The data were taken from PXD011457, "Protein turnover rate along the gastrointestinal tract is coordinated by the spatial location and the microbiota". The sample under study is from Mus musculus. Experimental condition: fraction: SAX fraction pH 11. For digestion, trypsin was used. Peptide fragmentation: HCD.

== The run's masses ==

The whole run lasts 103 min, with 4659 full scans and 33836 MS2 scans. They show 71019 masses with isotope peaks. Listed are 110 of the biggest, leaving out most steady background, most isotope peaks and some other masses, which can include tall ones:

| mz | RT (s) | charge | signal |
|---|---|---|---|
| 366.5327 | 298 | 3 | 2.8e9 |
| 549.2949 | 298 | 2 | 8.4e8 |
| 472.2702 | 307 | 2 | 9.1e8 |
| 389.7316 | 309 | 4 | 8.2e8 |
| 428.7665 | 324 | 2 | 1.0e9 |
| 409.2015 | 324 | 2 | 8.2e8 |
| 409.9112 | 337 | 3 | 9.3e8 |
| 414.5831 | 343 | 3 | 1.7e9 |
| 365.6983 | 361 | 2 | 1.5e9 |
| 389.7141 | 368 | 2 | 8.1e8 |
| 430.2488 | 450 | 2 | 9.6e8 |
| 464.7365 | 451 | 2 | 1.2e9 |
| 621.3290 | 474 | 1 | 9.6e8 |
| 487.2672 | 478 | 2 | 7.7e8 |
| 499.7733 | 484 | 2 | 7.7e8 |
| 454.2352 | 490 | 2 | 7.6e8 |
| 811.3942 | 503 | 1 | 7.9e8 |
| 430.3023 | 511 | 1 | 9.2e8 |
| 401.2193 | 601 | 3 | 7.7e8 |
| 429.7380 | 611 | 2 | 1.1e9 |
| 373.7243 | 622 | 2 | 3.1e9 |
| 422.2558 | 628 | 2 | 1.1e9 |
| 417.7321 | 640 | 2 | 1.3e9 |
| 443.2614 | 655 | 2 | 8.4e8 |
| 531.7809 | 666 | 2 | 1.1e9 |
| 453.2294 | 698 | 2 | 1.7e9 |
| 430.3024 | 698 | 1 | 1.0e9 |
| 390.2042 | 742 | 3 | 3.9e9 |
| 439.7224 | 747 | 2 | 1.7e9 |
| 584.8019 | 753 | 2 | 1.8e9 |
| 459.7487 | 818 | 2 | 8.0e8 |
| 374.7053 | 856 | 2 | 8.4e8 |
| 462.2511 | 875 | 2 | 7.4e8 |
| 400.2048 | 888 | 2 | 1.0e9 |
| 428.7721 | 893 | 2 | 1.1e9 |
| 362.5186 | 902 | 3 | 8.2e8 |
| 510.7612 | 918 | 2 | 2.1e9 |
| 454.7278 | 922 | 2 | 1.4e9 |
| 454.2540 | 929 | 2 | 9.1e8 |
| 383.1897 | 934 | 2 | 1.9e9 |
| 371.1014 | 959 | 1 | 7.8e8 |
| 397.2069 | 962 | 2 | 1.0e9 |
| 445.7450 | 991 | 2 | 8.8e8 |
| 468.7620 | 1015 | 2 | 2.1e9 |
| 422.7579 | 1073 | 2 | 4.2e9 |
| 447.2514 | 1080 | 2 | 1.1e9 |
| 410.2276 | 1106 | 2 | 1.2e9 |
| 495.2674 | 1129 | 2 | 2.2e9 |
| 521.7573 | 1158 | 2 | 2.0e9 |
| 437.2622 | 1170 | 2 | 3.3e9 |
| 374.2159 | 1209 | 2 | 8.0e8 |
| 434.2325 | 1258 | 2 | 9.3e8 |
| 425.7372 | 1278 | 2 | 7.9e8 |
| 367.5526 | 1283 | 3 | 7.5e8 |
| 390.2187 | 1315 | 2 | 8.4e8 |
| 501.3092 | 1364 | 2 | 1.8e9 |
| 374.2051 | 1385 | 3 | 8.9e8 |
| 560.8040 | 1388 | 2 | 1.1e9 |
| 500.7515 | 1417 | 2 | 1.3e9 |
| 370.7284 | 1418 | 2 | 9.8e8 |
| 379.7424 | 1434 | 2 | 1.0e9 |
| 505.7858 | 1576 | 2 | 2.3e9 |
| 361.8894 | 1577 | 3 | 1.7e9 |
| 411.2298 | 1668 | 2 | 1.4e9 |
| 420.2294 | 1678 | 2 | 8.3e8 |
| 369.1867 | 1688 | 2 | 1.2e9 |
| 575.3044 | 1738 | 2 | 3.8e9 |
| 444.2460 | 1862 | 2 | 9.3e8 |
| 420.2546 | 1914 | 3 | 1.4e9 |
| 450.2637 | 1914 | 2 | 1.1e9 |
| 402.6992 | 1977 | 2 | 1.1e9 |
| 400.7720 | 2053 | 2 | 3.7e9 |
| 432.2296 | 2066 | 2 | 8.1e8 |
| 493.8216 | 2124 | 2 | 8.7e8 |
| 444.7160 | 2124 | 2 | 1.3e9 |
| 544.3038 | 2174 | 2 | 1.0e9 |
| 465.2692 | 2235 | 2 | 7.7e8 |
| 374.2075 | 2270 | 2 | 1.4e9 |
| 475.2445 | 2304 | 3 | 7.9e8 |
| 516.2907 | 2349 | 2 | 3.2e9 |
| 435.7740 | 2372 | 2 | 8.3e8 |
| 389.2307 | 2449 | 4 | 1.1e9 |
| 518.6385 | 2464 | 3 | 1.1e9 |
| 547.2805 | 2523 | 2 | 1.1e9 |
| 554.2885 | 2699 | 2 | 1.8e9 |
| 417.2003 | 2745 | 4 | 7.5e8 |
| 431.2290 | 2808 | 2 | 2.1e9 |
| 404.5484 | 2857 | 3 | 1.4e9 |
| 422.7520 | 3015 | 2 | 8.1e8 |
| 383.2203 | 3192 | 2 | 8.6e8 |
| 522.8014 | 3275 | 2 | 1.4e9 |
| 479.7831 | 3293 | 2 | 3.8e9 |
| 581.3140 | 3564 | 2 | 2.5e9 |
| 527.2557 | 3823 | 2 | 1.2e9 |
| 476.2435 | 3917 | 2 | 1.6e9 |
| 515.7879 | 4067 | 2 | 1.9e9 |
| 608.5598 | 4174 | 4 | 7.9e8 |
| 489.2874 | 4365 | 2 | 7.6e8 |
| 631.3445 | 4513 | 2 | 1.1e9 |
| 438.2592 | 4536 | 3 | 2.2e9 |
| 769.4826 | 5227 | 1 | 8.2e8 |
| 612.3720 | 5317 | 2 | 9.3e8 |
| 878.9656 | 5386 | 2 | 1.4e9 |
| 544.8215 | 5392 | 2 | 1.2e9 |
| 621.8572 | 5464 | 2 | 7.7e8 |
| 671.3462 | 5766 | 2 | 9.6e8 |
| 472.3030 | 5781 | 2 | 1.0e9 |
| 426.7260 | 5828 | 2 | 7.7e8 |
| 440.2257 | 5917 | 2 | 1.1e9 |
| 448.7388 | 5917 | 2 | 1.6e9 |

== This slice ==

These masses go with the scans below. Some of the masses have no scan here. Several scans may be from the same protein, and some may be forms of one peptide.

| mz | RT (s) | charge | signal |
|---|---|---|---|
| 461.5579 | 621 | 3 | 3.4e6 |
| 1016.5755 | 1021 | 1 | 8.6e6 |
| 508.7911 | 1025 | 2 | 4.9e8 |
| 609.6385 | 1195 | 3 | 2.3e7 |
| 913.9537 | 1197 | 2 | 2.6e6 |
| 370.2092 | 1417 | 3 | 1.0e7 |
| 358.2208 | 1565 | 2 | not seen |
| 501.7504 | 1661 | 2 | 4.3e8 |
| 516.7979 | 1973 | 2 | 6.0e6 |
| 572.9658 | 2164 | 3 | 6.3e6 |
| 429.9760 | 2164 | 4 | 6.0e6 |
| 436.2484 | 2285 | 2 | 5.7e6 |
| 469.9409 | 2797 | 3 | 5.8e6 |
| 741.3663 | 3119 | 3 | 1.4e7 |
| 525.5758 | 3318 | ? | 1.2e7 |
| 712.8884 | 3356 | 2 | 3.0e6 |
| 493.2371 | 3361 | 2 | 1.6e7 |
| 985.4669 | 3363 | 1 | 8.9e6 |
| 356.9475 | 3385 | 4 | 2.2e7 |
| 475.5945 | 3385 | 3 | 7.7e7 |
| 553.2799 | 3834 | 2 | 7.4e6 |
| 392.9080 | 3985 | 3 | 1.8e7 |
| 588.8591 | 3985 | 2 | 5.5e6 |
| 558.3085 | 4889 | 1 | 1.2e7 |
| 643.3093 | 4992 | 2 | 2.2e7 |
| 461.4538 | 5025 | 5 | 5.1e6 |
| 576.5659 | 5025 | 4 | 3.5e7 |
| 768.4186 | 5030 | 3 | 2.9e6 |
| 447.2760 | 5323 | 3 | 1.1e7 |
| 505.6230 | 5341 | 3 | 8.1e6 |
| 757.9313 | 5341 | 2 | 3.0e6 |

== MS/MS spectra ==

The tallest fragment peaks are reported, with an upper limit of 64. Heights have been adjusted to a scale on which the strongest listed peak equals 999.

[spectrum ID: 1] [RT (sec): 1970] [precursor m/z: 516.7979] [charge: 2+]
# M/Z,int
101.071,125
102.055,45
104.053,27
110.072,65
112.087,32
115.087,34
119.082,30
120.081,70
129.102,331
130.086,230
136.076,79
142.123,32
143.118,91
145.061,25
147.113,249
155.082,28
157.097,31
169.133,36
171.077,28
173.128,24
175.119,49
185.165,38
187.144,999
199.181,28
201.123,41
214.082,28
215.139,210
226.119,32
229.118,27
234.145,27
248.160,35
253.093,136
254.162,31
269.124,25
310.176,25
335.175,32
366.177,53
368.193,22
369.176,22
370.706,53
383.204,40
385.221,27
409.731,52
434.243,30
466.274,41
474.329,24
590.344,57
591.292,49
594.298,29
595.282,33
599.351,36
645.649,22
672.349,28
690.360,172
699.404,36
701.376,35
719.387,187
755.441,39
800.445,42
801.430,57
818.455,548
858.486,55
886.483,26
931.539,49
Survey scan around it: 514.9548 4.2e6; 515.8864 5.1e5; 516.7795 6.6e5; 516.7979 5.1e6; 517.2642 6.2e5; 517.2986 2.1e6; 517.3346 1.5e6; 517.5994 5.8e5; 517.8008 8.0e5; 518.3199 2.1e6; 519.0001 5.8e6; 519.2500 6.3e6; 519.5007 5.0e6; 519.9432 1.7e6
Top hit: TLVERVGMK
Estimated confidence: 99%
From: Pumilio homolog 3 (Pum3, Q8BKS9)
Assigned peaks: y1 147.113, y3 335.175, y4 434.243, y5 590.344, y6 719.387, y7 818.455, y7++ 409.731, y8 931.539, y8++ 466.274, b2 215.139, b5 599.351, b7 755.441, b8 886.483, y1-H2O 129.102, y1-NH3 130.086, y6-H2O 701.376, y7-H2O 800.445, y7-NH3 801.430, a2 187.144, a8 858.486, internal VG 157.097, internal VE-CO 201.123, internal VE 229.118, internal VER 385.221, Imm-E 102.055, Imm-M 104.053, Imm-R-NH3 112.087

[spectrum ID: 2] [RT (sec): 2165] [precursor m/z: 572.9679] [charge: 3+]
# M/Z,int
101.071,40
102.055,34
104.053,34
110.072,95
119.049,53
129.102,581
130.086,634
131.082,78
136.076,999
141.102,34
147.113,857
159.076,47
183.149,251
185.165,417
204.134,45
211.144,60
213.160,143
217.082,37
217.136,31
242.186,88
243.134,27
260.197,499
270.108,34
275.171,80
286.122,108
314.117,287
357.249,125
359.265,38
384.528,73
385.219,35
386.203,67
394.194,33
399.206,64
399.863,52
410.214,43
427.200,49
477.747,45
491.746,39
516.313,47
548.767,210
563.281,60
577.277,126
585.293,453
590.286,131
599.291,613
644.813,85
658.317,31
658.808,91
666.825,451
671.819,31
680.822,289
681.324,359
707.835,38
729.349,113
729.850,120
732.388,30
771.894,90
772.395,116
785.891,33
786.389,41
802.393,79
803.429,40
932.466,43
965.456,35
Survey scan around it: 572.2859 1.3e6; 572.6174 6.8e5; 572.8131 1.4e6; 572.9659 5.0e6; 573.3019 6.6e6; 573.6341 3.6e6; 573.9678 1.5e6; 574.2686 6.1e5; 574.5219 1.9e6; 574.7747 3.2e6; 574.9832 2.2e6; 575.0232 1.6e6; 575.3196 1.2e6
Top hit: SARYRGQYNTYPIK
Estimated confidence: 99%
From: Protein transport protein Sec61 subunit alpha isoform 1 (Sec61a1, P61620)
Assigned peaks: y1 147.113, y2 260.197, y3 357.249, b2 159.076, b7++ 410.214, b8++ 491.746, b9++ 548.767, b10++ 599.291, b11++ 680.822, b12++ 729.349, b13++ 785.891, y1-H2O 129.102, y1-NH3 130.086, y2-H2O 242.186, b7-NH3 802.393, b8-NH3 965.456, b10-H2O++ 590.286, b11-H2O++ 671.819, a2 131.082, internal PI-CO 183.149, internal PI 211.144, Imm-Q 101.071, Imm-Y 136.076, b11++ 13C 681.324, b12++ 13C 729.850, b13++ 13C 786.389

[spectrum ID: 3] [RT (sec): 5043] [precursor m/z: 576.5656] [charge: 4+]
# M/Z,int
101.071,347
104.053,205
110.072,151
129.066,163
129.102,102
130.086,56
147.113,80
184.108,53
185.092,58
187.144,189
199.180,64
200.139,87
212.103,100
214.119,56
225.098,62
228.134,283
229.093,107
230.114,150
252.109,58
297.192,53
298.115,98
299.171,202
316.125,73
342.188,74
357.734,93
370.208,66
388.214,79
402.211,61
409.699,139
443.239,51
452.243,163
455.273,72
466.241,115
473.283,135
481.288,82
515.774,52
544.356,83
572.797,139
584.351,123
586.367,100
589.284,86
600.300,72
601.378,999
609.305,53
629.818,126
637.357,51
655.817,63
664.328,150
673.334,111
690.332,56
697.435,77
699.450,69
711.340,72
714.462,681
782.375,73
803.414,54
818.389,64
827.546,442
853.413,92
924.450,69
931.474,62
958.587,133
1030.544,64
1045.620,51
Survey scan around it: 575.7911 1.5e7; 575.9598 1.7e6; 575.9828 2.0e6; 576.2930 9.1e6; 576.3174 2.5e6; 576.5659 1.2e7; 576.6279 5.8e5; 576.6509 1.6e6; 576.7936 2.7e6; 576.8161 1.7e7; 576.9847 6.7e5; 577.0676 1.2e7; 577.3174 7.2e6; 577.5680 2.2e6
Top hit: GATLSHHNIVNNSMLIGQRLK
Estimated confidence: 99%
From: Medium-chain acyl-CoA ligase ACSF2, mitochondrial (Acsf2, Q8VCW8)
Assigned peaks: y1 147.113, y4 544.356, y5 601.378, y6 714.462, y6++ 357.734, y7 827.546, y8 958.587, y9 1045.620, y11++ 637.357, b2 129.066, b3 230.114, b8 818.389, b8++ 409.699, b9 931.474, b9++ 466.241, b10 1030.544, b10++ 515.774, b11++ 572.797, b12++ 629.818, b13++ 673.334, y1-H2O 129.102, y1-NH3 130.086, y3-NH3++ 200.139, y5-NH3 584.351, y6-NH3 697.435, b3-H2O 212.103, b13-H2O++ 664.328, a2 101.071, internal VN 214.119, internal SH 225.098, internal NI 228.134, internal NN 229.093, internal HN 252.109, internal NNS-H2O 298.115, internal IGQ 299.171, internal NNS 316.125, internal GQR 342.188, internal IGQR 455.273, Imm-M 104.053, Imm-H 110.072

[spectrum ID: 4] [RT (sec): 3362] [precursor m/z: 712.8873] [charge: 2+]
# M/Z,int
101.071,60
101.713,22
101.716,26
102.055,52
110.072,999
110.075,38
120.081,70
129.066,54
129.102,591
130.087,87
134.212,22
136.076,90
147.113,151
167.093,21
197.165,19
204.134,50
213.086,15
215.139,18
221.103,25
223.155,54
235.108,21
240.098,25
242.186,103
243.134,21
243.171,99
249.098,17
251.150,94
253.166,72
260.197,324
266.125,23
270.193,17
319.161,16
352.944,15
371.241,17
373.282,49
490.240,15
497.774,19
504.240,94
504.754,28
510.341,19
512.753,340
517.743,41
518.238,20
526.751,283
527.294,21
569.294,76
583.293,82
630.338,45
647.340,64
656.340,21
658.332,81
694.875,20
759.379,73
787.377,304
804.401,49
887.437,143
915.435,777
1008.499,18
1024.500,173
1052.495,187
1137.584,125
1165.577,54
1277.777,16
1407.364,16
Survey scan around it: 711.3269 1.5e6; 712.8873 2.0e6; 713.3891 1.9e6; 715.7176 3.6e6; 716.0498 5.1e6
Top hit: LREQMEQHLKL
Estimated confidence: 99%
From: Medium-chain acyl-CoA ligase ACSF2, mitochondrial (Acsf2, Q8VCW8)
Assigned peaks: y2 260.197, y3 373.282, y4 510.341, y10++ 656.340, b2 270.193, b4 527.294, b5 658.332, b6 787.377, b7 915.435, b8 1052.495, b8++ 526.751, b9 1165.577, b9++ 583.293, b10++ 647.340, y2-H2O 242.186, y2-NH3 243.171, y9-H2O++ 569.294, b2-NH3 253.166, b8-H2O++ 517.743, b8-NH3++ 518.238, a3 371.241, a5 630.338, a6 759.379, a7 887.437, a8 1024.500, a9 1137.584, internal HL-CO 223.155, internal HL 251.150, internal QH 266.125, Imm-Q 101.071, Imm-E 102.055, Imm-H 110.072

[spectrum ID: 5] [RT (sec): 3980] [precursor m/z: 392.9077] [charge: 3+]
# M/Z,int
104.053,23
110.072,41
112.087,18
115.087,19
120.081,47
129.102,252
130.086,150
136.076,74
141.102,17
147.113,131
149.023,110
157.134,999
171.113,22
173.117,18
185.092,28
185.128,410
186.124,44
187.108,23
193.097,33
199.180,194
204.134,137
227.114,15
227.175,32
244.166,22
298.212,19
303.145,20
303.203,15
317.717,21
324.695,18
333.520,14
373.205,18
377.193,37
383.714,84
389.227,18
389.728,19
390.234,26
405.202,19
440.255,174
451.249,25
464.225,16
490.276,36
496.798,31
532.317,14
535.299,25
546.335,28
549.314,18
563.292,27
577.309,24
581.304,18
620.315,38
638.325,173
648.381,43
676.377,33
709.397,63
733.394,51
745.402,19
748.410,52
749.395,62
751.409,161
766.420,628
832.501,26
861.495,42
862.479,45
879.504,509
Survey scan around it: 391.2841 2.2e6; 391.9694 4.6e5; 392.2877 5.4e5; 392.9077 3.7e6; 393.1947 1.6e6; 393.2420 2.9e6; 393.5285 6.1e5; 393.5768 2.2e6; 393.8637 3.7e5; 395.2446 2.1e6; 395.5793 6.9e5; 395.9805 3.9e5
Top hit: IAILGYRSVGK
Estimated confidence: 99%
From: GTP-binding protein Rheb (Rheb, Q921J2)
Assigned peaks: y1 147.113, y2 204.134, y3 303.203, y4 390.234, y5 546.335, y6 709.397, y7 766.420, y7++ 383.714, y8 879.504, y8++ 440.255, y9++ 496.798, y10++ 532.317, b2 185.128, b3 298.212, y1-H2O 129.102, y1-NH3 130.086, y2-H2O 186.124, y2-NH3 187.108, y4-NH3 373.205, y7-H2O 748.410, y7-NH3 749.395, y8-H2O 861.495, y8-NH3 862.479, a2 157.134, internal LG 171.113, internal IL-CO 199.180, internal IL 227.175, internal GYR 377.193, internal GYRS 464.225, internal LGYR 490.276, Imm-R-NH3 112.087, Imm-Y 136.076

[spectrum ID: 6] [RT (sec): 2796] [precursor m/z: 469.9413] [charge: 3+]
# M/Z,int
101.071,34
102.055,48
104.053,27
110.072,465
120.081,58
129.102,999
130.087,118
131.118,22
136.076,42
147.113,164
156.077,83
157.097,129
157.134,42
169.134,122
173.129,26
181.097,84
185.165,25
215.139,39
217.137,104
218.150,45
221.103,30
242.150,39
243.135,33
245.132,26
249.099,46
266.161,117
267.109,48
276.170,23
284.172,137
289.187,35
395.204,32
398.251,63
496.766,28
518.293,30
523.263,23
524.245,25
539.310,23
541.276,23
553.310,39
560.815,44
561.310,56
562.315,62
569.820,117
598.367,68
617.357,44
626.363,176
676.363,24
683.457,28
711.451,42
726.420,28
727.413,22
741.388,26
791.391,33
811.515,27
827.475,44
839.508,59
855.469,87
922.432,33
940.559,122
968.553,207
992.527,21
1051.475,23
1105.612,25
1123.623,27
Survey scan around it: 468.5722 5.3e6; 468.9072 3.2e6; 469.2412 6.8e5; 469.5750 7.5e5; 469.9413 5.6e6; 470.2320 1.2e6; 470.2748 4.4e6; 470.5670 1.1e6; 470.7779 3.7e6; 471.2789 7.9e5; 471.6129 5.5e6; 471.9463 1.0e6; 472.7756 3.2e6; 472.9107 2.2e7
Top hit: GVIQRLSLQEHK
Estimated confidence: 99%
From: Mitochondrial ubiquitin ligase activator of NFKB 1 (Mul1, Q8VCM5)
Assigned peaks: y1 147.113, y2 284.172, y4 541.276, y6 741.388, y9++ 569.820, y10++ 626.363, b2 157.097, y1-NH3 130.087, y2-H2O 266.161, y3-H2O 395.204, y4-H2O 523.263, y4-NH3 524.245, y9-H2O++ 560.815, y9-NH3++ 561.310, y10-H2O++ 617.357, a2 129.102, internal IQ 242.150, internal EH-H2O 249.099, internal EH 267.109, internal IQR 398.251, Imm-Q 101.071, Imm-E 102.055, Imm-H 110.072

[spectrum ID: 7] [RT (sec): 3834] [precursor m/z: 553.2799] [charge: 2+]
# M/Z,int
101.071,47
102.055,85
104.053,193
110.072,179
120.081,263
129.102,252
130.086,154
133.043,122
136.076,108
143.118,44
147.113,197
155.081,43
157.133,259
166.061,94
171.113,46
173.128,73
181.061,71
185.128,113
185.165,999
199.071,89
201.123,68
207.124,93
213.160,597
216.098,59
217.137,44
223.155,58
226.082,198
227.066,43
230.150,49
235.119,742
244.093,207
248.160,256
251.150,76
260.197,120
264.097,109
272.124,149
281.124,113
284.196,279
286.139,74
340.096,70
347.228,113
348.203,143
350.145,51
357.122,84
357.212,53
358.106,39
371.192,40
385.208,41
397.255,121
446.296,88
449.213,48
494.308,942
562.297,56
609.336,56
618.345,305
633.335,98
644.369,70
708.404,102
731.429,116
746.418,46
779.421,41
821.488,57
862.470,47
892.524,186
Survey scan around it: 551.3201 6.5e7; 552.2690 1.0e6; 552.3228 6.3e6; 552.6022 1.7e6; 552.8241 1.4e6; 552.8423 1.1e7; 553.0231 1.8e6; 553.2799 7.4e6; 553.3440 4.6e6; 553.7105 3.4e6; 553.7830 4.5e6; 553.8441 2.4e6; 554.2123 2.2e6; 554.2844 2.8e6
Top hit: ENMLGDVVTK
Estimated confidence: 99%
From: Sterile alpha motif domain-containing protein 9-like (Samd9l, Q69Z37)
Assigned peaks: y1 147.113, y2 248.160, y3 347.228, y4 446.296, y6 618.345, y7 731.429, y8 862.470, b2 244.093, y1-H2O 129.102, y1-NH3 130.086, y2-H2O 230.150, y7-H2O++ 357.212, b2-H2O 226.082, b2-NH3 227.066, b3-H2O 357.122, b3-NH3 358.106, a1 102.055, a2 216.098, internal GDV 272.124, internal LGD 286.139, internal GDVV 371.192, internal LGDV 385.208, Imm-M 104.053
Apparently also in the isolation window: LVAIVDPHIK, 2+, precursor 552.84. Ions: b2 213.160, y2 260.197, b3 284.196, y3 397.255, y4 494.308, y5 609.336, y6 708.404, y7 821.488, y8 892.524

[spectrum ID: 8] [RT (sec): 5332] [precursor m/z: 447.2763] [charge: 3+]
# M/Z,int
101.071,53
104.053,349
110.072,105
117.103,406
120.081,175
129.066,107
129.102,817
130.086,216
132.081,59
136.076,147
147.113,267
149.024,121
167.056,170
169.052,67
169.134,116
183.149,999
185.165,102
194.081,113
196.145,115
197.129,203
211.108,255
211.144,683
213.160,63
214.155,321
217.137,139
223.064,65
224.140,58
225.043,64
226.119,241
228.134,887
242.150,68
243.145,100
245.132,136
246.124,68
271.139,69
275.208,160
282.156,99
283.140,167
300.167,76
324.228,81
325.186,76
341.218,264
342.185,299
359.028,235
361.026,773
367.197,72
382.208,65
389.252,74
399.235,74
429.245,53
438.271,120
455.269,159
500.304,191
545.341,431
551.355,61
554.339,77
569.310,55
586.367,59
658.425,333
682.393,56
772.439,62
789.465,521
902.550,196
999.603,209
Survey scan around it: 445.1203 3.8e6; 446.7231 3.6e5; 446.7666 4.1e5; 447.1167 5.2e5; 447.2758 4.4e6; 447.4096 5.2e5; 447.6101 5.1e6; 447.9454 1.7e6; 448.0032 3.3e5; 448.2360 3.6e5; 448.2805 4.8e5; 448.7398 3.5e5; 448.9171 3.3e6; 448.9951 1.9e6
Top hit: VQIPIMLVGNKK
Estimated confidence: 99%
From: GTP-binding protein Rheb (Rheb, Q921J2)
Assigned peaks: y1 147.113, y2 275.208, y3 389.252, y5 545.341, y6 658.425, y7 789.465, y8 902.550, y9 999.603, y9++ 500.304, b2 228.134, b3 341.218, b4 438.271, b5 551.355, b6 682.393, y1-H2O 129.102, y1-NH3 130.086, y4-NH3 429.245, y7-NH3 772.439, b2-NH3 211.108, internal VGN 271.139, internal GNK 300.167, internal IPI 324.228, internal PIM 342.185, internal VGNK 399.235, internal IPIM 455.269, internal PIMLV 554.339, Imm-Q 101.071, Imm-M 104.053

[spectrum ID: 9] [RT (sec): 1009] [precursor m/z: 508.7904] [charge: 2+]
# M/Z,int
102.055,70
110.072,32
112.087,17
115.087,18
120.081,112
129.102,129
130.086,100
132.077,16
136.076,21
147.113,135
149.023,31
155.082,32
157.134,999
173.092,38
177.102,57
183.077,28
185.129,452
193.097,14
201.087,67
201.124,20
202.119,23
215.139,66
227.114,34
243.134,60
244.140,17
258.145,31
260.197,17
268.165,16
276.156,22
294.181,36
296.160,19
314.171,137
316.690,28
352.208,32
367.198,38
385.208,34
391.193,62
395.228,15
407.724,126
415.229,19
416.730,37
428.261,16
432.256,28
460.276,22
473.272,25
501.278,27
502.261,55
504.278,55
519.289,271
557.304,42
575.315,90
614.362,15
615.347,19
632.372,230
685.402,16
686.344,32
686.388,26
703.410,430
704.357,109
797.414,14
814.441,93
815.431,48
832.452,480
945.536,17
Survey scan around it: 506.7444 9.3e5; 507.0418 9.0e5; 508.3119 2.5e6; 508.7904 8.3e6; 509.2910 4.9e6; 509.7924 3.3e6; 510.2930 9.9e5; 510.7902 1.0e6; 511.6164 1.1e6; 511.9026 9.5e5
Top hit: ALEAISREK
Estimated confidence: 99%
From: Medium-chain acyl-CoA ligase ACSF2, mitochondrial (Acsf2, Q8VCW8)
Assigned peaks: y1 147.113, y2 276.156, y3 432.256, y4 519.289, y5 632.372, y5++ 316.690, y6 703.410, y6++ 352.208, y7 832.452, y7++ 416.730, y8 945.536, y8++ 473.272, b2 185.129, b3 314.171, b4 385.208, y1-H2O 129.102, y1-NH3 130.086, y2-H2O 258.145, y3-NH3 415.229, y4-H2O 501.278, y4-NH3 502.261, y5-H2O 614.362, y5-NH3 615.347, y6-H2O 685.402, y6-NH3 686.388, y7-H2O 814.441, y7-NH3 815.431, y7-H2O++ 407.724, b3-H2O 296.160, b4-H2O 367.198, a2 157.134, internal EA-CO 173.092, internal EA-H2O 183.077, internal EA 201.087, internal IS 201.124, internal LE-CO 215.139, internal LE 243.134, internal SR 244.140, internal AISR 428.261, Imm-E 102.055, Imm-R-NH3 112.087

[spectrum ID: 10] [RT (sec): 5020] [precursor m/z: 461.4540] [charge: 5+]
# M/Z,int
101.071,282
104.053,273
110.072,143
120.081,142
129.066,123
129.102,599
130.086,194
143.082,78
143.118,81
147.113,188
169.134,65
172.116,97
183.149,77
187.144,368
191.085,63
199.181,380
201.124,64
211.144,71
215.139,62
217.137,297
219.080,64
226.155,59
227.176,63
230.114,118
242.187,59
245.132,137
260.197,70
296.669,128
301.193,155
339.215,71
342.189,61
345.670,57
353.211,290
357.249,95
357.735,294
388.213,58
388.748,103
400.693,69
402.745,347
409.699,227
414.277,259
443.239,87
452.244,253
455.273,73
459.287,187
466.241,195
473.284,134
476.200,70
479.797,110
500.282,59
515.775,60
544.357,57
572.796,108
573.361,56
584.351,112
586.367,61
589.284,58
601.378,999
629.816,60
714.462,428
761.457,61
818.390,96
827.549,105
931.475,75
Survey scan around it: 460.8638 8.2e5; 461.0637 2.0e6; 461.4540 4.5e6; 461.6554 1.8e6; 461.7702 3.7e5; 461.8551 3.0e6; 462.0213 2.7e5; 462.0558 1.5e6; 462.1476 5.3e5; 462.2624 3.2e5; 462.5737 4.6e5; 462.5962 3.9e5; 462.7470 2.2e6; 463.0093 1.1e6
Same neutral mass as scan 3, at another charge and at about the same time. Shared peaks include that scan's b11++, b12++, y1, y4, y5, y6, y6++ and y7.
Top hit: GATLSHHNIVNNSMLIGQRLK
Estimated confidence: 99%
From: Medium-chain acyl-CoA ligase ACSF2, mitochondrial (Acsf2, Q8VCW8)
Assigned peaks: y1 147.113, y2 260.197, y4 544.357, y5 601.378, y5++ 301.193, y6 714.462, y6++ 357.735, y7 827.549, y7++ 414.277, y8++ 479.797, b2 129.066, b3 230.114, b8 818.390, b8++ 409.699, b9 931.475, b9++ 466.241, b10++ 515.775, b11++ 572.796, b12++ 629.816, y1-H2O 129.102, y1-NH3 130.086, y2-H2O 242.187, y5-NH3 584.351, b8-H2O++ 400.693, a2 101.071, internal TL-CO 187.144, internal SM-CO 191.085, internal LI-CO 199.181, internal LS 201.124, internal TL 215.139, internal ML-CO 217.137, internal SM 219.080, internal LI 227.176, internal ML 245.132, internal GQR 342.189, internal IGQR 455.273, internal SHHN 476.200, Imm-M 104.053, Imm-H 110.072

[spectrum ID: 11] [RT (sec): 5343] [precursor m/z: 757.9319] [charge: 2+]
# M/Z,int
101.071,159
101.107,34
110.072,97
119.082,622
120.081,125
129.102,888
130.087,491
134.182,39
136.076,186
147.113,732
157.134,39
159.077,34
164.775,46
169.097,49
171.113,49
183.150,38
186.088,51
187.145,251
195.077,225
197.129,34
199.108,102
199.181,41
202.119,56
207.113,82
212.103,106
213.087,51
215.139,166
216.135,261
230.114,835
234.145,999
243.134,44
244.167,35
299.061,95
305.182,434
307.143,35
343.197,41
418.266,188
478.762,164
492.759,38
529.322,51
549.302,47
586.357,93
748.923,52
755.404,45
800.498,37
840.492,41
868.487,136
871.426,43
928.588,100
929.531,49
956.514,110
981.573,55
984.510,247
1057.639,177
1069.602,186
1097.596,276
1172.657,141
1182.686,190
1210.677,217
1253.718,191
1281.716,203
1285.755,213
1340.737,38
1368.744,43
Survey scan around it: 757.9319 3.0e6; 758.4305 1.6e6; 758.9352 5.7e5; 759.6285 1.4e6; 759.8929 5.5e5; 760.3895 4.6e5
Top hit: TQLDEARGLLLASK
Estimated confidence: 99%
From: E3 ubiquitin-protein ligase BRE1B (Rnf40, Q3U319)
Assigned peaks: y1 147.113, y2 234.145, y3 305.182, y4 418.266, y9 928.588, y10 1057.639, y10++ 529.322, y11 1172.657, y12 1285.755, b2 230.114, b3 343.197, b8 871.426, b9 984.510, b9++ 492.759, b10 1097.596, b10++ 549.302, b11 1210.677, b12 1281.716, b13 1368.744, y1-H2O 129.102, y1-NH3 130.087, y2-H2O 216.135, b2-H2O 212.103, b2-NH3 213.087, a2 202.119, a9 956.514, a10 1069.602, a11 1182.686, a12 1253.718, precursor-H2O++ 748.923, internal AS 159.077, internal GL 171.113, Imm-Q 101.071, Imm-K 101.107

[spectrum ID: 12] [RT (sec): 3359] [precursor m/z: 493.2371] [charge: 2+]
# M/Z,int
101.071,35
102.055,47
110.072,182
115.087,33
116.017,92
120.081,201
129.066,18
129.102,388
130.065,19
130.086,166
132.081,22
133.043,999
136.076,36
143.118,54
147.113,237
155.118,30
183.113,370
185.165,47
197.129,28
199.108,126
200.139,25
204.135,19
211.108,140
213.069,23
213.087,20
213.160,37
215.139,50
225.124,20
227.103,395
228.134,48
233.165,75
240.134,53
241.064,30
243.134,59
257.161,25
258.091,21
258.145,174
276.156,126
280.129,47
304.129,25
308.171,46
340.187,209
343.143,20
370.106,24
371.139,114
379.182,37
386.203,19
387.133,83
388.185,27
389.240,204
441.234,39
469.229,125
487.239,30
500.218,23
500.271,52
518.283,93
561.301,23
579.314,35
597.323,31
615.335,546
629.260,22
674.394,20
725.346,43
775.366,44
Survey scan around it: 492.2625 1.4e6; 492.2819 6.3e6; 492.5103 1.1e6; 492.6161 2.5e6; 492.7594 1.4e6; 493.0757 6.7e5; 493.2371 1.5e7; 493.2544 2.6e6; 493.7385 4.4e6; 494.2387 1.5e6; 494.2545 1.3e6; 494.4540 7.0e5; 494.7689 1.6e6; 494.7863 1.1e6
Top hit: (-17.03)-QVC(+57.02)PELEK
Estimated confidence: 99%
From: Medium-chain acyl-CoA ligase ACSF2, mitochondrial (Acsf2, Q8VCW8)
Assigned peaks: y1 147.113, y2 276.156, y3 389.240, y4 518.283, y5 615.335, y5++ 308.171, y6 775.366, y6++ 388.185, b2 211.108, b3 371.139, y1-H2O 129.102, y1-NH3 130.086, y2-H2O 258.145, y4-H2O 500.271, y5-H2O 597.323, y6-H2O++ 379.182, a2 183.113, a3 343.143, internal PEL 340.187, internal C(+57.02)PE 387.133, internal PELE 469.229, internal C(+57.02)PEL 500.218, Imm-Q 101.071, Imm-E 102.055, Imm-C(cam) 133.043

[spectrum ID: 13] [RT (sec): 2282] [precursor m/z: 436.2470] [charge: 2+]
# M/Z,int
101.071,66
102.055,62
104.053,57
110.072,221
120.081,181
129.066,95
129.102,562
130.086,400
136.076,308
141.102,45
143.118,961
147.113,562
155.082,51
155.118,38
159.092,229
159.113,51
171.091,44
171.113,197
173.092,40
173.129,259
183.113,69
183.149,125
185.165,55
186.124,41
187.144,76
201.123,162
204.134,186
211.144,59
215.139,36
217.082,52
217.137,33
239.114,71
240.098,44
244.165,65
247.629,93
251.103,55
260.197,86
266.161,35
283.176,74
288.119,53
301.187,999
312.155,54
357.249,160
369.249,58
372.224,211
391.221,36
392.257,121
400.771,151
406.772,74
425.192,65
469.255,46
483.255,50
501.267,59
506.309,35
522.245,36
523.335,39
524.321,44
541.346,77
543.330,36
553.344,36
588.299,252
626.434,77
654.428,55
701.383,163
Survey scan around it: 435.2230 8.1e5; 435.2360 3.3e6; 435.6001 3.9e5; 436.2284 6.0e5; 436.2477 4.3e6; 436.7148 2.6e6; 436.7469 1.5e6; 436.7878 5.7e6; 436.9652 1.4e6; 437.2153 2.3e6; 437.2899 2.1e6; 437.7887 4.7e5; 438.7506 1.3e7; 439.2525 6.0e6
Top hit: GILSEAPGK
Estimated confidence: 99%
From: Mitochondrial ubiquitin ligase activator of NFKB 1 (Mul1, Q8VCM5)
Assigned peaks: y1 147.113, y2 204.134, y3 301.187, y4 372.224, y5 501.267, y6 588.299, y7 701.383, b2 171.113, y1-H2O 129.102, y1-NH3 130.086, y2-H2O 186.124, y3-H2O 283.176, y5-H2O 483.255, a2 143.118, internal PG 155.082, internal LS-CO 173.129, internal LS-H2O 183.113, internal LS 201.123, internal SE 217.082, internal SEA 288.119, Imm-E 102.055

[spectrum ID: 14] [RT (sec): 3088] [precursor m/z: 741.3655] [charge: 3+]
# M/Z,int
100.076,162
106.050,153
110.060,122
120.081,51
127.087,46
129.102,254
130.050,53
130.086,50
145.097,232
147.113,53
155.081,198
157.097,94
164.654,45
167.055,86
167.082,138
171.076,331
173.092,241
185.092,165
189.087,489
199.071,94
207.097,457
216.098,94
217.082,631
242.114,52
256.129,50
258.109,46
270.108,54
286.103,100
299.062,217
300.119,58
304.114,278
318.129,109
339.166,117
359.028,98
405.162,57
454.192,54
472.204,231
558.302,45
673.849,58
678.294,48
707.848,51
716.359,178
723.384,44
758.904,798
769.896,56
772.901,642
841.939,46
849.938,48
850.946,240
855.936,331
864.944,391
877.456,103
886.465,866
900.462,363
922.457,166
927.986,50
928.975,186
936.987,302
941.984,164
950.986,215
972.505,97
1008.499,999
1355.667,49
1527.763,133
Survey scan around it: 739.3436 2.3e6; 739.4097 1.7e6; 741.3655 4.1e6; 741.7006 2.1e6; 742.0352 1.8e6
Top hit: ATSQSSIRQRC(+57.02)VGLPSATDTS
Estimated confidence: 90%
From: Thioredoxin-related transmembrane protein 1 (Tmx1, Q8VBT0)
Assigned peaks: y1 106.050, y2 207.097, y7 678.294, b2 173.092, b10++ 558.302, b13++ 716.359, b14++ 772.901, b16++ 864.944, b17++ 900.462, b18++ 950.986, b19++ 1008.499, y2-H2O 189.087, y3-H2O 304.114, y4-H2O 405.162, b2-H2O 155.081, b3-H2O 242.114, b13-NH3++ 707.848, b14-NH3 1527.763, b16-H2O++ 855.936, b18-H2O++ 941.984, a2 145.097, internal VG-CO 129.102, internal VG 157.097, internal PS-H2O 167.082, internal PS 185.092, internal TD-H2O 199.071, internal SQ 216.098, internal TD 217.082, internal PSA 256.129, internal TDT-H2O 300.119, internal TDT 318.129, internal PSATD 472.204

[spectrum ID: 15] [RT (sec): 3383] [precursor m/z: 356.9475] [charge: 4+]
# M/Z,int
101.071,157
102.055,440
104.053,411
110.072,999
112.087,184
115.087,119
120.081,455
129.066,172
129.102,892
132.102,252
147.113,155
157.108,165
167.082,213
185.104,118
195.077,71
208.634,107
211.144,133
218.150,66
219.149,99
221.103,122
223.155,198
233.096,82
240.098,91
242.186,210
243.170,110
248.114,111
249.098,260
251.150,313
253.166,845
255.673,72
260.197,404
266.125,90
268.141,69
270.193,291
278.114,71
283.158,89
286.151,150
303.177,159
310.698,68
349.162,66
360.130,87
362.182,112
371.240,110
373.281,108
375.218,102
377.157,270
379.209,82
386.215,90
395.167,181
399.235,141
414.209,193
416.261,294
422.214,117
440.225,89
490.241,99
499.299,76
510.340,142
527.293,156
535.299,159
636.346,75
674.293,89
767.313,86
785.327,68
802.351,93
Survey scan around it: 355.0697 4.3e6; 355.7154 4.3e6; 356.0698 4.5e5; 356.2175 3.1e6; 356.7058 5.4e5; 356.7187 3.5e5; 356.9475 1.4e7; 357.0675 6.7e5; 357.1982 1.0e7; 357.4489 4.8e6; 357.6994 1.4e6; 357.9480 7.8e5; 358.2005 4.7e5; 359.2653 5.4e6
Same neutral mass as scan 4, at another charge and at about the same time. The peaks in common include that scan's b2, b4, y2, y3 and y4.
Top hit: LREQMEQHLKL
Estimated confidence: 99%
From: Medium-chain acyl-CoA ligase ACSF2, mitochondrial (Acsf2, Q8VCW8)
Assigned peaks: y1 132.102, y2 260.197, y3 373.281, y4 510.340, y4++ 255.673, b2 270.193, b3 399.235, b4 527.293, y2-H2O 242.186, y2-NH3 243.170, y6-H2O++ 375.218, b2-NH3 253.166, a3 371.240, a4 499.299, internal EQH-H2O 377.157, internal QHL 379.209, internal EQH 395.167, internal REQ 414.209, Imm-Q 101.071, Imm-E 102.055, Imm-M 104.053, Imm-H 110.072, Imm-R-NH3 112.087

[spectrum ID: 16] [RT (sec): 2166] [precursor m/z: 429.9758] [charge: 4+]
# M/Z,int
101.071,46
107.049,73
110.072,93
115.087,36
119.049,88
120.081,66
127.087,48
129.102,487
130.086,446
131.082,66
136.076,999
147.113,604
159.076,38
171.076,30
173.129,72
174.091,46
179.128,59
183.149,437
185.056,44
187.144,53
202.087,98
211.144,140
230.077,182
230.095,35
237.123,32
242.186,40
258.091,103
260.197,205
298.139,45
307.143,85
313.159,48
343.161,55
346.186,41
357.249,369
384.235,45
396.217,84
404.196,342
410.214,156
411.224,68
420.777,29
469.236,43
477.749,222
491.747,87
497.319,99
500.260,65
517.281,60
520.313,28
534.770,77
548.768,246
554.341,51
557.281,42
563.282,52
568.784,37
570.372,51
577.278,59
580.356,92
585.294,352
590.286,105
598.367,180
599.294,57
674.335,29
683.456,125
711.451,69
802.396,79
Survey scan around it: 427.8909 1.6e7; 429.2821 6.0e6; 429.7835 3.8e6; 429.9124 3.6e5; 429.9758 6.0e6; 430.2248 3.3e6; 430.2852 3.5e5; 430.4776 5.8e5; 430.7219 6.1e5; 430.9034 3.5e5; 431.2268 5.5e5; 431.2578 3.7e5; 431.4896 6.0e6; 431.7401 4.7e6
Same neutral mass as scan 2, in a different charge state and at about the same time. Shared peaks include that scan's b2, b7++, b8++, b9++, b10++, y1, y2 and y3.
Top hit: SARYRGQYNTYPIK
Estimated confidence: 99%
From: Protein transport protein Sec61 subunit alpha isoform 1 (Sec61a1, P61620)
Assigned peaks: y1 147.113, y2 260.197, y3 357.249, y3++ 179.128, y4 520.313, b2 159.076, b6++ 346.186, b7++ 410.214, b8++ 491.747, b9++ 548.768, b10++ 599.294, y1-H2O 129.102, y1-NH3 130.086, y2-H2O 242.186, b6-NH3 674.335, b7-NH3 802.396, b10-H2O++ 590.286, a2 131.082, internal PI-CO 183.149, internal PI 211.144, Imm-Q 101.071, Imm-Y 136.076

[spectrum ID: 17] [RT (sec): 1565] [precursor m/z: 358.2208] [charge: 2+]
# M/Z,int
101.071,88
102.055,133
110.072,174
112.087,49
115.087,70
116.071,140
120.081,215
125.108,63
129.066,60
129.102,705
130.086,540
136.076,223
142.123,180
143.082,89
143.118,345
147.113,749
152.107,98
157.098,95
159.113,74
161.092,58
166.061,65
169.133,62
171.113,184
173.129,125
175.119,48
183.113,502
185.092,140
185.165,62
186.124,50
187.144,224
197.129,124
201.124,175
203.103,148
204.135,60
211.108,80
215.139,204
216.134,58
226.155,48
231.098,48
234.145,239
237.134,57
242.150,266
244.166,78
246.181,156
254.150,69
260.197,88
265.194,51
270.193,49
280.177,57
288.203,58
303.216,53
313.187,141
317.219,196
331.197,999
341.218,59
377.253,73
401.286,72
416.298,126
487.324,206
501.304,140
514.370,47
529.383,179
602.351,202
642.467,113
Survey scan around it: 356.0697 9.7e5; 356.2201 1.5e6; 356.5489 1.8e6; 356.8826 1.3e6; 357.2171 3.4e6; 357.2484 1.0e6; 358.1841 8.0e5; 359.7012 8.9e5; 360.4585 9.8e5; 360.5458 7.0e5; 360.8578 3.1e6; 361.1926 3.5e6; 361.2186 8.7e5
Top hit: LTGLPSK
Estimated confidence: 90%
Close rivals: LTVASPK, probability 10%
Different peptides fit this precursor.
From: Tyrosine-protein phosphatase non-receptor type 2 (Ptpn2, Q06180)
Assigned peaks, assuming the first: y1 147.113, y2 234.145, y3 331.197, y5 501.304, y6 602.351, b2 215.139, y1-H2O 129.102, y1-NH3 130.086, y2-H2O 216.134, y3-H2O 313.187, y5-H2O++ 242.150, b2-H2O 197.129, b3-H2O 254.150, a2 187.144, a3 244.166

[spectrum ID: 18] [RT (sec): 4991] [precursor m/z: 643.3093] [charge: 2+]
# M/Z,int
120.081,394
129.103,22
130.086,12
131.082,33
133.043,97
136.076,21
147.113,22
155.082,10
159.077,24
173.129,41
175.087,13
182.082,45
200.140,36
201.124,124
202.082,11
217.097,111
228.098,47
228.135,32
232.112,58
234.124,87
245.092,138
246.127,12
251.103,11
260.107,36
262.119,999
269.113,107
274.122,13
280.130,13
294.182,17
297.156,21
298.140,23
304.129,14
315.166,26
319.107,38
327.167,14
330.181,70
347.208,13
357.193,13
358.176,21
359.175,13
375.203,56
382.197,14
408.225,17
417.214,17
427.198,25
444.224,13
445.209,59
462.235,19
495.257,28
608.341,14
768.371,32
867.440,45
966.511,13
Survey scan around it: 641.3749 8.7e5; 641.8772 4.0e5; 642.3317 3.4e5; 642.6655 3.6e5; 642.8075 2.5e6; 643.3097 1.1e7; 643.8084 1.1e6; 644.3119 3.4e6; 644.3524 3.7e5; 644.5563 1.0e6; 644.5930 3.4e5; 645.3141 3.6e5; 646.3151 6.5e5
Top hit: SAC(+57.02)VVC(+57.02)LSNFK selected as M+1
Estimated confidence: 99%
From: Mitochondrial ubiquitin ligase activator of NFKB 1 (Mul1, Q8VCM5)
Assigned peaks: y1 147.113, y2 294.182, y3 408.225, y4 495.257, y5 608.341, y6 768.371, y7 867.440, y8 966.511, b2 159.077, b3 319.107, y1-H2O 129.103, y1-NH3 130.086, a2 131.082, internal LSN-H2O 297.156, internal LSN 315.166, internal C(+57.02)VV 359.175, internal LSNF 462.235, Imm-F 120.081, Imm-C(cam) 133.043

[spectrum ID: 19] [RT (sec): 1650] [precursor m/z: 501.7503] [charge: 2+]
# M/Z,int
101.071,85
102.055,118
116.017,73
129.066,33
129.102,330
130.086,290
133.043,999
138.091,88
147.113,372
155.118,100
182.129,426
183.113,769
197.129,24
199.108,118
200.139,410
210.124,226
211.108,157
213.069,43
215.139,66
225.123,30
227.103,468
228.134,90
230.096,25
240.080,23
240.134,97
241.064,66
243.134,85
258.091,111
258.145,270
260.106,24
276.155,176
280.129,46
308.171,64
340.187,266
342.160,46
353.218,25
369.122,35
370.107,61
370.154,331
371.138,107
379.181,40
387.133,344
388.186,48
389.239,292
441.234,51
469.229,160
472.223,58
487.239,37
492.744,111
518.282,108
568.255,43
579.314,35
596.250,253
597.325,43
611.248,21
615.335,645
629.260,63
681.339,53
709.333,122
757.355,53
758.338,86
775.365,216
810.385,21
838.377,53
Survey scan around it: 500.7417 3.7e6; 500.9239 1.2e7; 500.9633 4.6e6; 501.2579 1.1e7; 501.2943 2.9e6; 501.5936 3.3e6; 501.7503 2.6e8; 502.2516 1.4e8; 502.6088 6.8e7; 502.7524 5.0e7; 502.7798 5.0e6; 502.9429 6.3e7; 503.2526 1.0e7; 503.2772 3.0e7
Compared with scan 12, the neutral mass is about 17.03 Da heavier. Shared peaks include scan 12's y1, y2, y3, y4, y5, y5++, y6 and y6++. Moved by the same mass: that scan's b2 to 228.134.
Top hit: QVC(+57.02)PELEK
Estimated confidence: 99%
From: Medium-chain acyl-CoA ligase ACSF2, mitochondrial (Acsf2, Q8VCW8)
Assigned peaks: y1 147.113, y2 276.155, y3 389.239, y4 518.282, y5 615.335, y5++ 308.171, y6 775.365, y6++ 388.186, b2 228.134, y1-H2O 129.102, y1-NH3 130.086, y2-H2O 258.145, y5-H2O 597.325, y6-H2O 757.355, y6-NH3 758.338, y6-H2O++ 379.181, b2-H2O 210.124, b2-NH3 211.108, b3-H2O 370.154, b3-NH3 371.138, b5-H2O 596.250, b6-H2O 709.333, b7-H2O 838.377, a1 101.071, a2 200.139, precursor-H2O++ 492.744, internal PE-CO 199.108, internal EL-CO 215.139, internal EL-H2O 225.123, internal PE 227.103, internal C(+57.02)P-CO 230.096, internal EL 243.134, internal C(+57.02)P 258.091, internal VC(+57.02) 260.106, internal PEL 340.187, internal C(+57.02)PE-H2O 369.122, internal C(+57.02)PE 387.133, internal PELE 469.229, Imm-E 102.055, Imm-C(cam) 133.043

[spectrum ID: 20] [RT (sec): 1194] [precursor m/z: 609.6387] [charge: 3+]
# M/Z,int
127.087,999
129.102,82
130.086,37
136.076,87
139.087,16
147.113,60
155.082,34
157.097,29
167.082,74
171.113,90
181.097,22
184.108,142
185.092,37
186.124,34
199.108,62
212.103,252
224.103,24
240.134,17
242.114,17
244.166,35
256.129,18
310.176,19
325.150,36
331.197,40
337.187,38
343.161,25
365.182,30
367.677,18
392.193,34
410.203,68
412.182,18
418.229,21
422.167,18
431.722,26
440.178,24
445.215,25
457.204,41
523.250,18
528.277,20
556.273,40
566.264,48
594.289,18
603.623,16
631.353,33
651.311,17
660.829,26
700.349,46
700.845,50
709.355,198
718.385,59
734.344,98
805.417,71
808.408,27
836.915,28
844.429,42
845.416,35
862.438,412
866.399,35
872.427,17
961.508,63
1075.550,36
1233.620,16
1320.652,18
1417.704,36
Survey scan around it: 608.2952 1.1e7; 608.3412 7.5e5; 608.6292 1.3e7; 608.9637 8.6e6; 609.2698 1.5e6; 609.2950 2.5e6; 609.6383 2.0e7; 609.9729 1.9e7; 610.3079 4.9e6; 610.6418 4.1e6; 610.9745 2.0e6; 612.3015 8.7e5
Top hit: (+57.02)-PGPTPSGTNVGSSGRSPSK
Estimated confidence: 85%
From: Protein transport protein Sec61 subunit beta (Sec61b, Q9CQS8)
Assigned peaks: y1 147.113, y3 331.197, y4 418.229, y6 631.353, y7 718.385, y8 805.417, y9 862.438, y9++ 431.722, y10 961.508, y11 1075.550, y13 1233.620, y14 1320.652, y14++ 660.829, y15 1417.704, y15++ 709.355, y17++ 808.408, y18++ 836.915, b1 155.082, b2 212.103, b4 410.203, b6 594.289, b7 651.311, b9 866.399, y1-H2O 129.102, y1-NH3 130.086, y3-H2O++ 157.097, y9-H2O 844.429, y9-NH3 845.416, y15-H2O++ 700.349, y15-NH3++ 700.845, b4-H2O 392.193, b8-H2O 734.344, a1 127.087, a2 184.108, internal PS-H2O 167.082, internal PT-CO 171.113, internal PT-H2O 181.097, internal PS 185.092, internal PT 199.108, internal PSG-H2O 224.103, internal PSG 242.114, internal GPT 256.129, internal TPSG 343.161, internal PSGTN 457.204, internal PSGTNV 556.273

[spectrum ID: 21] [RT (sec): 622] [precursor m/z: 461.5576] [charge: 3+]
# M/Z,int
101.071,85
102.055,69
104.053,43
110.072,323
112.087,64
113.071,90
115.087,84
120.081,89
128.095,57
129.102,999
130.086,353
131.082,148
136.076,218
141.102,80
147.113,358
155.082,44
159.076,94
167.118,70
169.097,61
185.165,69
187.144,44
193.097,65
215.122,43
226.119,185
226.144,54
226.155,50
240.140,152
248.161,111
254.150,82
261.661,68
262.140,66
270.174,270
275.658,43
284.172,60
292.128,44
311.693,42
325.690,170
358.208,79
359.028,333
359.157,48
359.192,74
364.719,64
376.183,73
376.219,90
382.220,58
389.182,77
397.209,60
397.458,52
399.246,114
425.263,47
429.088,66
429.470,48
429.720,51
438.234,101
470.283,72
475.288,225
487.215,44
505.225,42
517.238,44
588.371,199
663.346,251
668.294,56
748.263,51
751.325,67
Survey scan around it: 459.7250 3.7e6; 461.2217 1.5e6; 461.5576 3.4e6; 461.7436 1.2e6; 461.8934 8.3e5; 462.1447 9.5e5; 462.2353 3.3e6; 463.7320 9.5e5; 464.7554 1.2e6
Top hit: RKNPAM(+15.99)YENDK selected as M+1
Estimated confidence: 90%
From: Cytochrome b-c1 complex subunit 8 (Uqcrq, Q9CQ69)
Assigned peaks: y1 147.113, y2 262.140, y3 376.183, y4 505.225, y5 668.294, b3 399.246, b5++ 284.172, y1-H2O 129.102, y1-NH3 130.086, y3-NH3 359.157, y4-H2O 487.215, y6-CH4SO 751.325, b3-NH3 382.220, b4-NH3++ 240.140, b5-NH3++ 275.658, Imm-E 102.055, Imm-M 104.053, Imm-R-NH3 112.087, Imm-Y 136.076

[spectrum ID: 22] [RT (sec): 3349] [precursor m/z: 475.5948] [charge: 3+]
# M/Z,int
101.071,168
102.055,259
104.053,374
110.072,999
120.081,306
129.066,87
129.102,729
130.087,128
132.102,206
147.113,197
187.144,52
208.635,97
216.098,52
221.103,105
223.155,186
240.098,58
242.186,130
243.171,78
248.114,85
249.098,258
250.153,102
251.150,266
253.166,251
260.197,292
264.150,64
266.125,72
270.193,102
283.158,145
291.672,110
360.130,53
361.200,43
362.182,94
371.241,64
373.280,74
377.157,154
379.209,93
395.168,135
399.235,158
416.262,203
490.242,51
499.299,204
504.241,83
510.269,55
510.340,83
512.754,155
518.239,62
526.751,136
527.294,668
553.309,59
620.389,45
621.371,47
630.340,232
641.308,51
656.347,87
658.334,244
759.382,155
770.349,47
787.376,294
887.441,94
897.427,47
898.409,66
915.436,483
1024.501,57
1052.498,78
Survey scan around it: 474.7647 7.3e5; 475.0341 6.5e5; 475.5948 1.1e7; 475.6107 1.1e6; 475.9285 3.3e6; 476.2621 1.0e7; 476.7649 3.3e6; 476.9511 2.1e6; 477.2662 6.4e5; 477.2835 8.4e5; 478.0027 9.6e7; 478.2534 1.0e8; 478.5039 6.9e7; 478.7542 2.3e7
The same neutral mass as scan 15, at another charge. Recurring here: that scan's b2, b3, b4, y1, y2, y3 and y4.
Top hit: LREQMEQHLKL
Estimated confidence: 99%
From: Medium-chain acyl-CoA ligase ACSF2, mitochondrial (Acsf2, Q8VCW8)
Assigned peaks: y1 132.102, y2 260.197, y3 373.280, y3++ 187.144, y4 510.340, y10++ 656.347, b2 270.193, b3 399.235, b4 527.294, b4++ 264.150, b5 658.334, b6 787.376, b7 915.436, b8 1052.498, b8++ 526.751, y2-H2O 242.186, y2-NH3 243.171, y5-NH3 621.371, b2-NH3 253.166, b4-NH3 510.269, b5-NH3 641.308, b6-NH3 770.349, b7-H2O 897.427, b7-NH3 898.409, b8-NH3++ 518.239, a3 371.241, a4 499.299, a5 630.340, a6 759.382, a7 887.441, a8 1024.501, internal HL-CO 223.155, internal HL 251.150, internal QH 266.125, internal EQH-H2O 377.157, internal QHL 379.209, internal EQH 395.168, Imm-Q 101.071, Imm-E 102.055, Imm-M 104.053, Imm-H 110.072

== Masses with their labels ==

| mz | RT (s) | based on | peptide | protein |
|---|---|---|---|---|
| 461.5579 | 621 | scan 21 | RKNPAM(+15.99)YENDK selected as M+1 | Uqcrq |
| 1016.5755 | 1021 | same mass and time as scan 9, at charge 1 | ALEAISREK | Acsf2 |
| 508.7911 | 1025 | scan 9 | ALEAISREK | Acsf2 |
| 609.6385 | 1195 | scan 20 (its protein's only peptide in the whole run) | (+57.02)-PGPTPSGTNVGSSGRSPSK | Sec61b (rests on one peptide) |
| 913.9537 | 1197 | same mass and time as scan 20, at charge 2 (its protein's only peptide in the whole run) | (+57.02)-PGPTPSGTNVGSSGRSPSK | Sec61b (rests on one peptide) |
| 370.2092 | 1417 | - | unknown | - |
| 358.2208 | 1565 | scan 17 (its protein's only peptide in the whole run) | LTGLPSK | Ptpn2 (rests on one peptide) |
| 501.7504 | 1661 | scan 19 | QVC(+57.02)PELEK | Acsf2 |
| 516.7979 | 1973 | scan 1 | TLVERVGMK | Pum3 |
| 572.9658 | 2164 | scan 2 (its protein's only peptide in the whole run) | SARYRGQYNTYPIK | Sec61a1 (rests on one peptide) |
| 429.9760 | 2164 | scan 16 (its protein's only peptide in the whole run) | SARYRGQYNTYPIK | Sec61a1 (rests on one peptide) |
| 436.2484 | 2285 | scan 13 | GILSEAPGK | Mul1 |
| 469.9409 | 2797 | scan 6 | GVIQRLSLQEHK | Mul1 |
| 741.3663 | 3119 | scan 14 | ATSQSSIRQRC(+57.02)VGLPSATDTS | Tmx1 |
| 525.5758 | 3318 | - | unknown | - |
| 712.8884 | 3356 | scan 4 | LREQMEQHLKL | Acsf2 |
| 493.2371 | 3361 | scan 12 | (-17.03)-QVC(+57.02)PELEK | Acsf2 |
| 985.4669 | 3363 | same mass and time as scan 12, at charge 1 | (-17.03)-QVC(+57.02)PELEK | Acsf2 |
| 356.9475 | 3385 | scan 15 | LREQMEQHLKL | Acsf2 |
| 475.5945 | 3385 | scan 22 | LREQMEQHLKL | Acsf2 |
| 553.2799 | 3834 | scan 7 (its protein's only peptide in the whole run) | ENMLGDVVTK | Samd9l (rests on one peptide) |
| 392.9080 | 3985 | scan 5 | IAILGYRSVGK | Rheb |
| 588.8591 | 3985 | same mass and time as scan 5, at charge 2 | IAILGYRSVGK | Rheb |
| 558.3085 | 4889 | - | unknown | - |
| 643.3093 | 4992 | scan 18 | SAC(+57.02)VVC(+57.02)LSNFK selected as M+1 | Mul1 |
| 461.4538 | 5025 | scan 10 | GATLSHHNIVNNSMLIGQRLK | Acsf2 |
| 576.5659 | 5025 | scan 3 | GATLSHHNIVNNSMLIGQRLK | Acsf2 |
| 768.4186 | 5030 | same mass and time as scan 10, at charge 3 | GATLSHHNIVNNSMLIGQRLK | Acsf2 |
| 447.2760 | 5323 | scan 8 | VQIPIMLVGNKK | Rheb |
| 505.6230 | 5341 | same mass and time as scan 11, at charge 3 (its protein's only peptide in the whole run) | TQLDEARGLLLASK | Rnf40 (rests on one peptide) |
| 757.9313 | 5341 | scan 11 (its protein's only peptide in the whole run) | TQLDEARGLLLASK | Rnf40 (rests on one peptide) |

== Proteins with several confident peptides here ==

- Scans 3, 4, 9, 10, 12, 15, 19 and 22: 4 peptides of Medium-chain acyl-CoA ligase ACSF2, mitochondrial (Acsf2, Q8VCW8). These scans cover residues 192-199, 272-292, 341-349 and 605-615 of its 615 residues.
- Scans 5 and 8: 2 peptides of GTP-binding protein Rheb (Rheb, Q921J2). These scans cover residues 9-19 and 110-121 of its 184 residues.
- Scans 6, 13 and 18: 3 peptides of Mitochondrial ubiquitin ligase activator of NFKB 1 (Mul1, Q8VCM5). These scans cover residues 53-61, 89-100 and 300-310 of its 352 residues.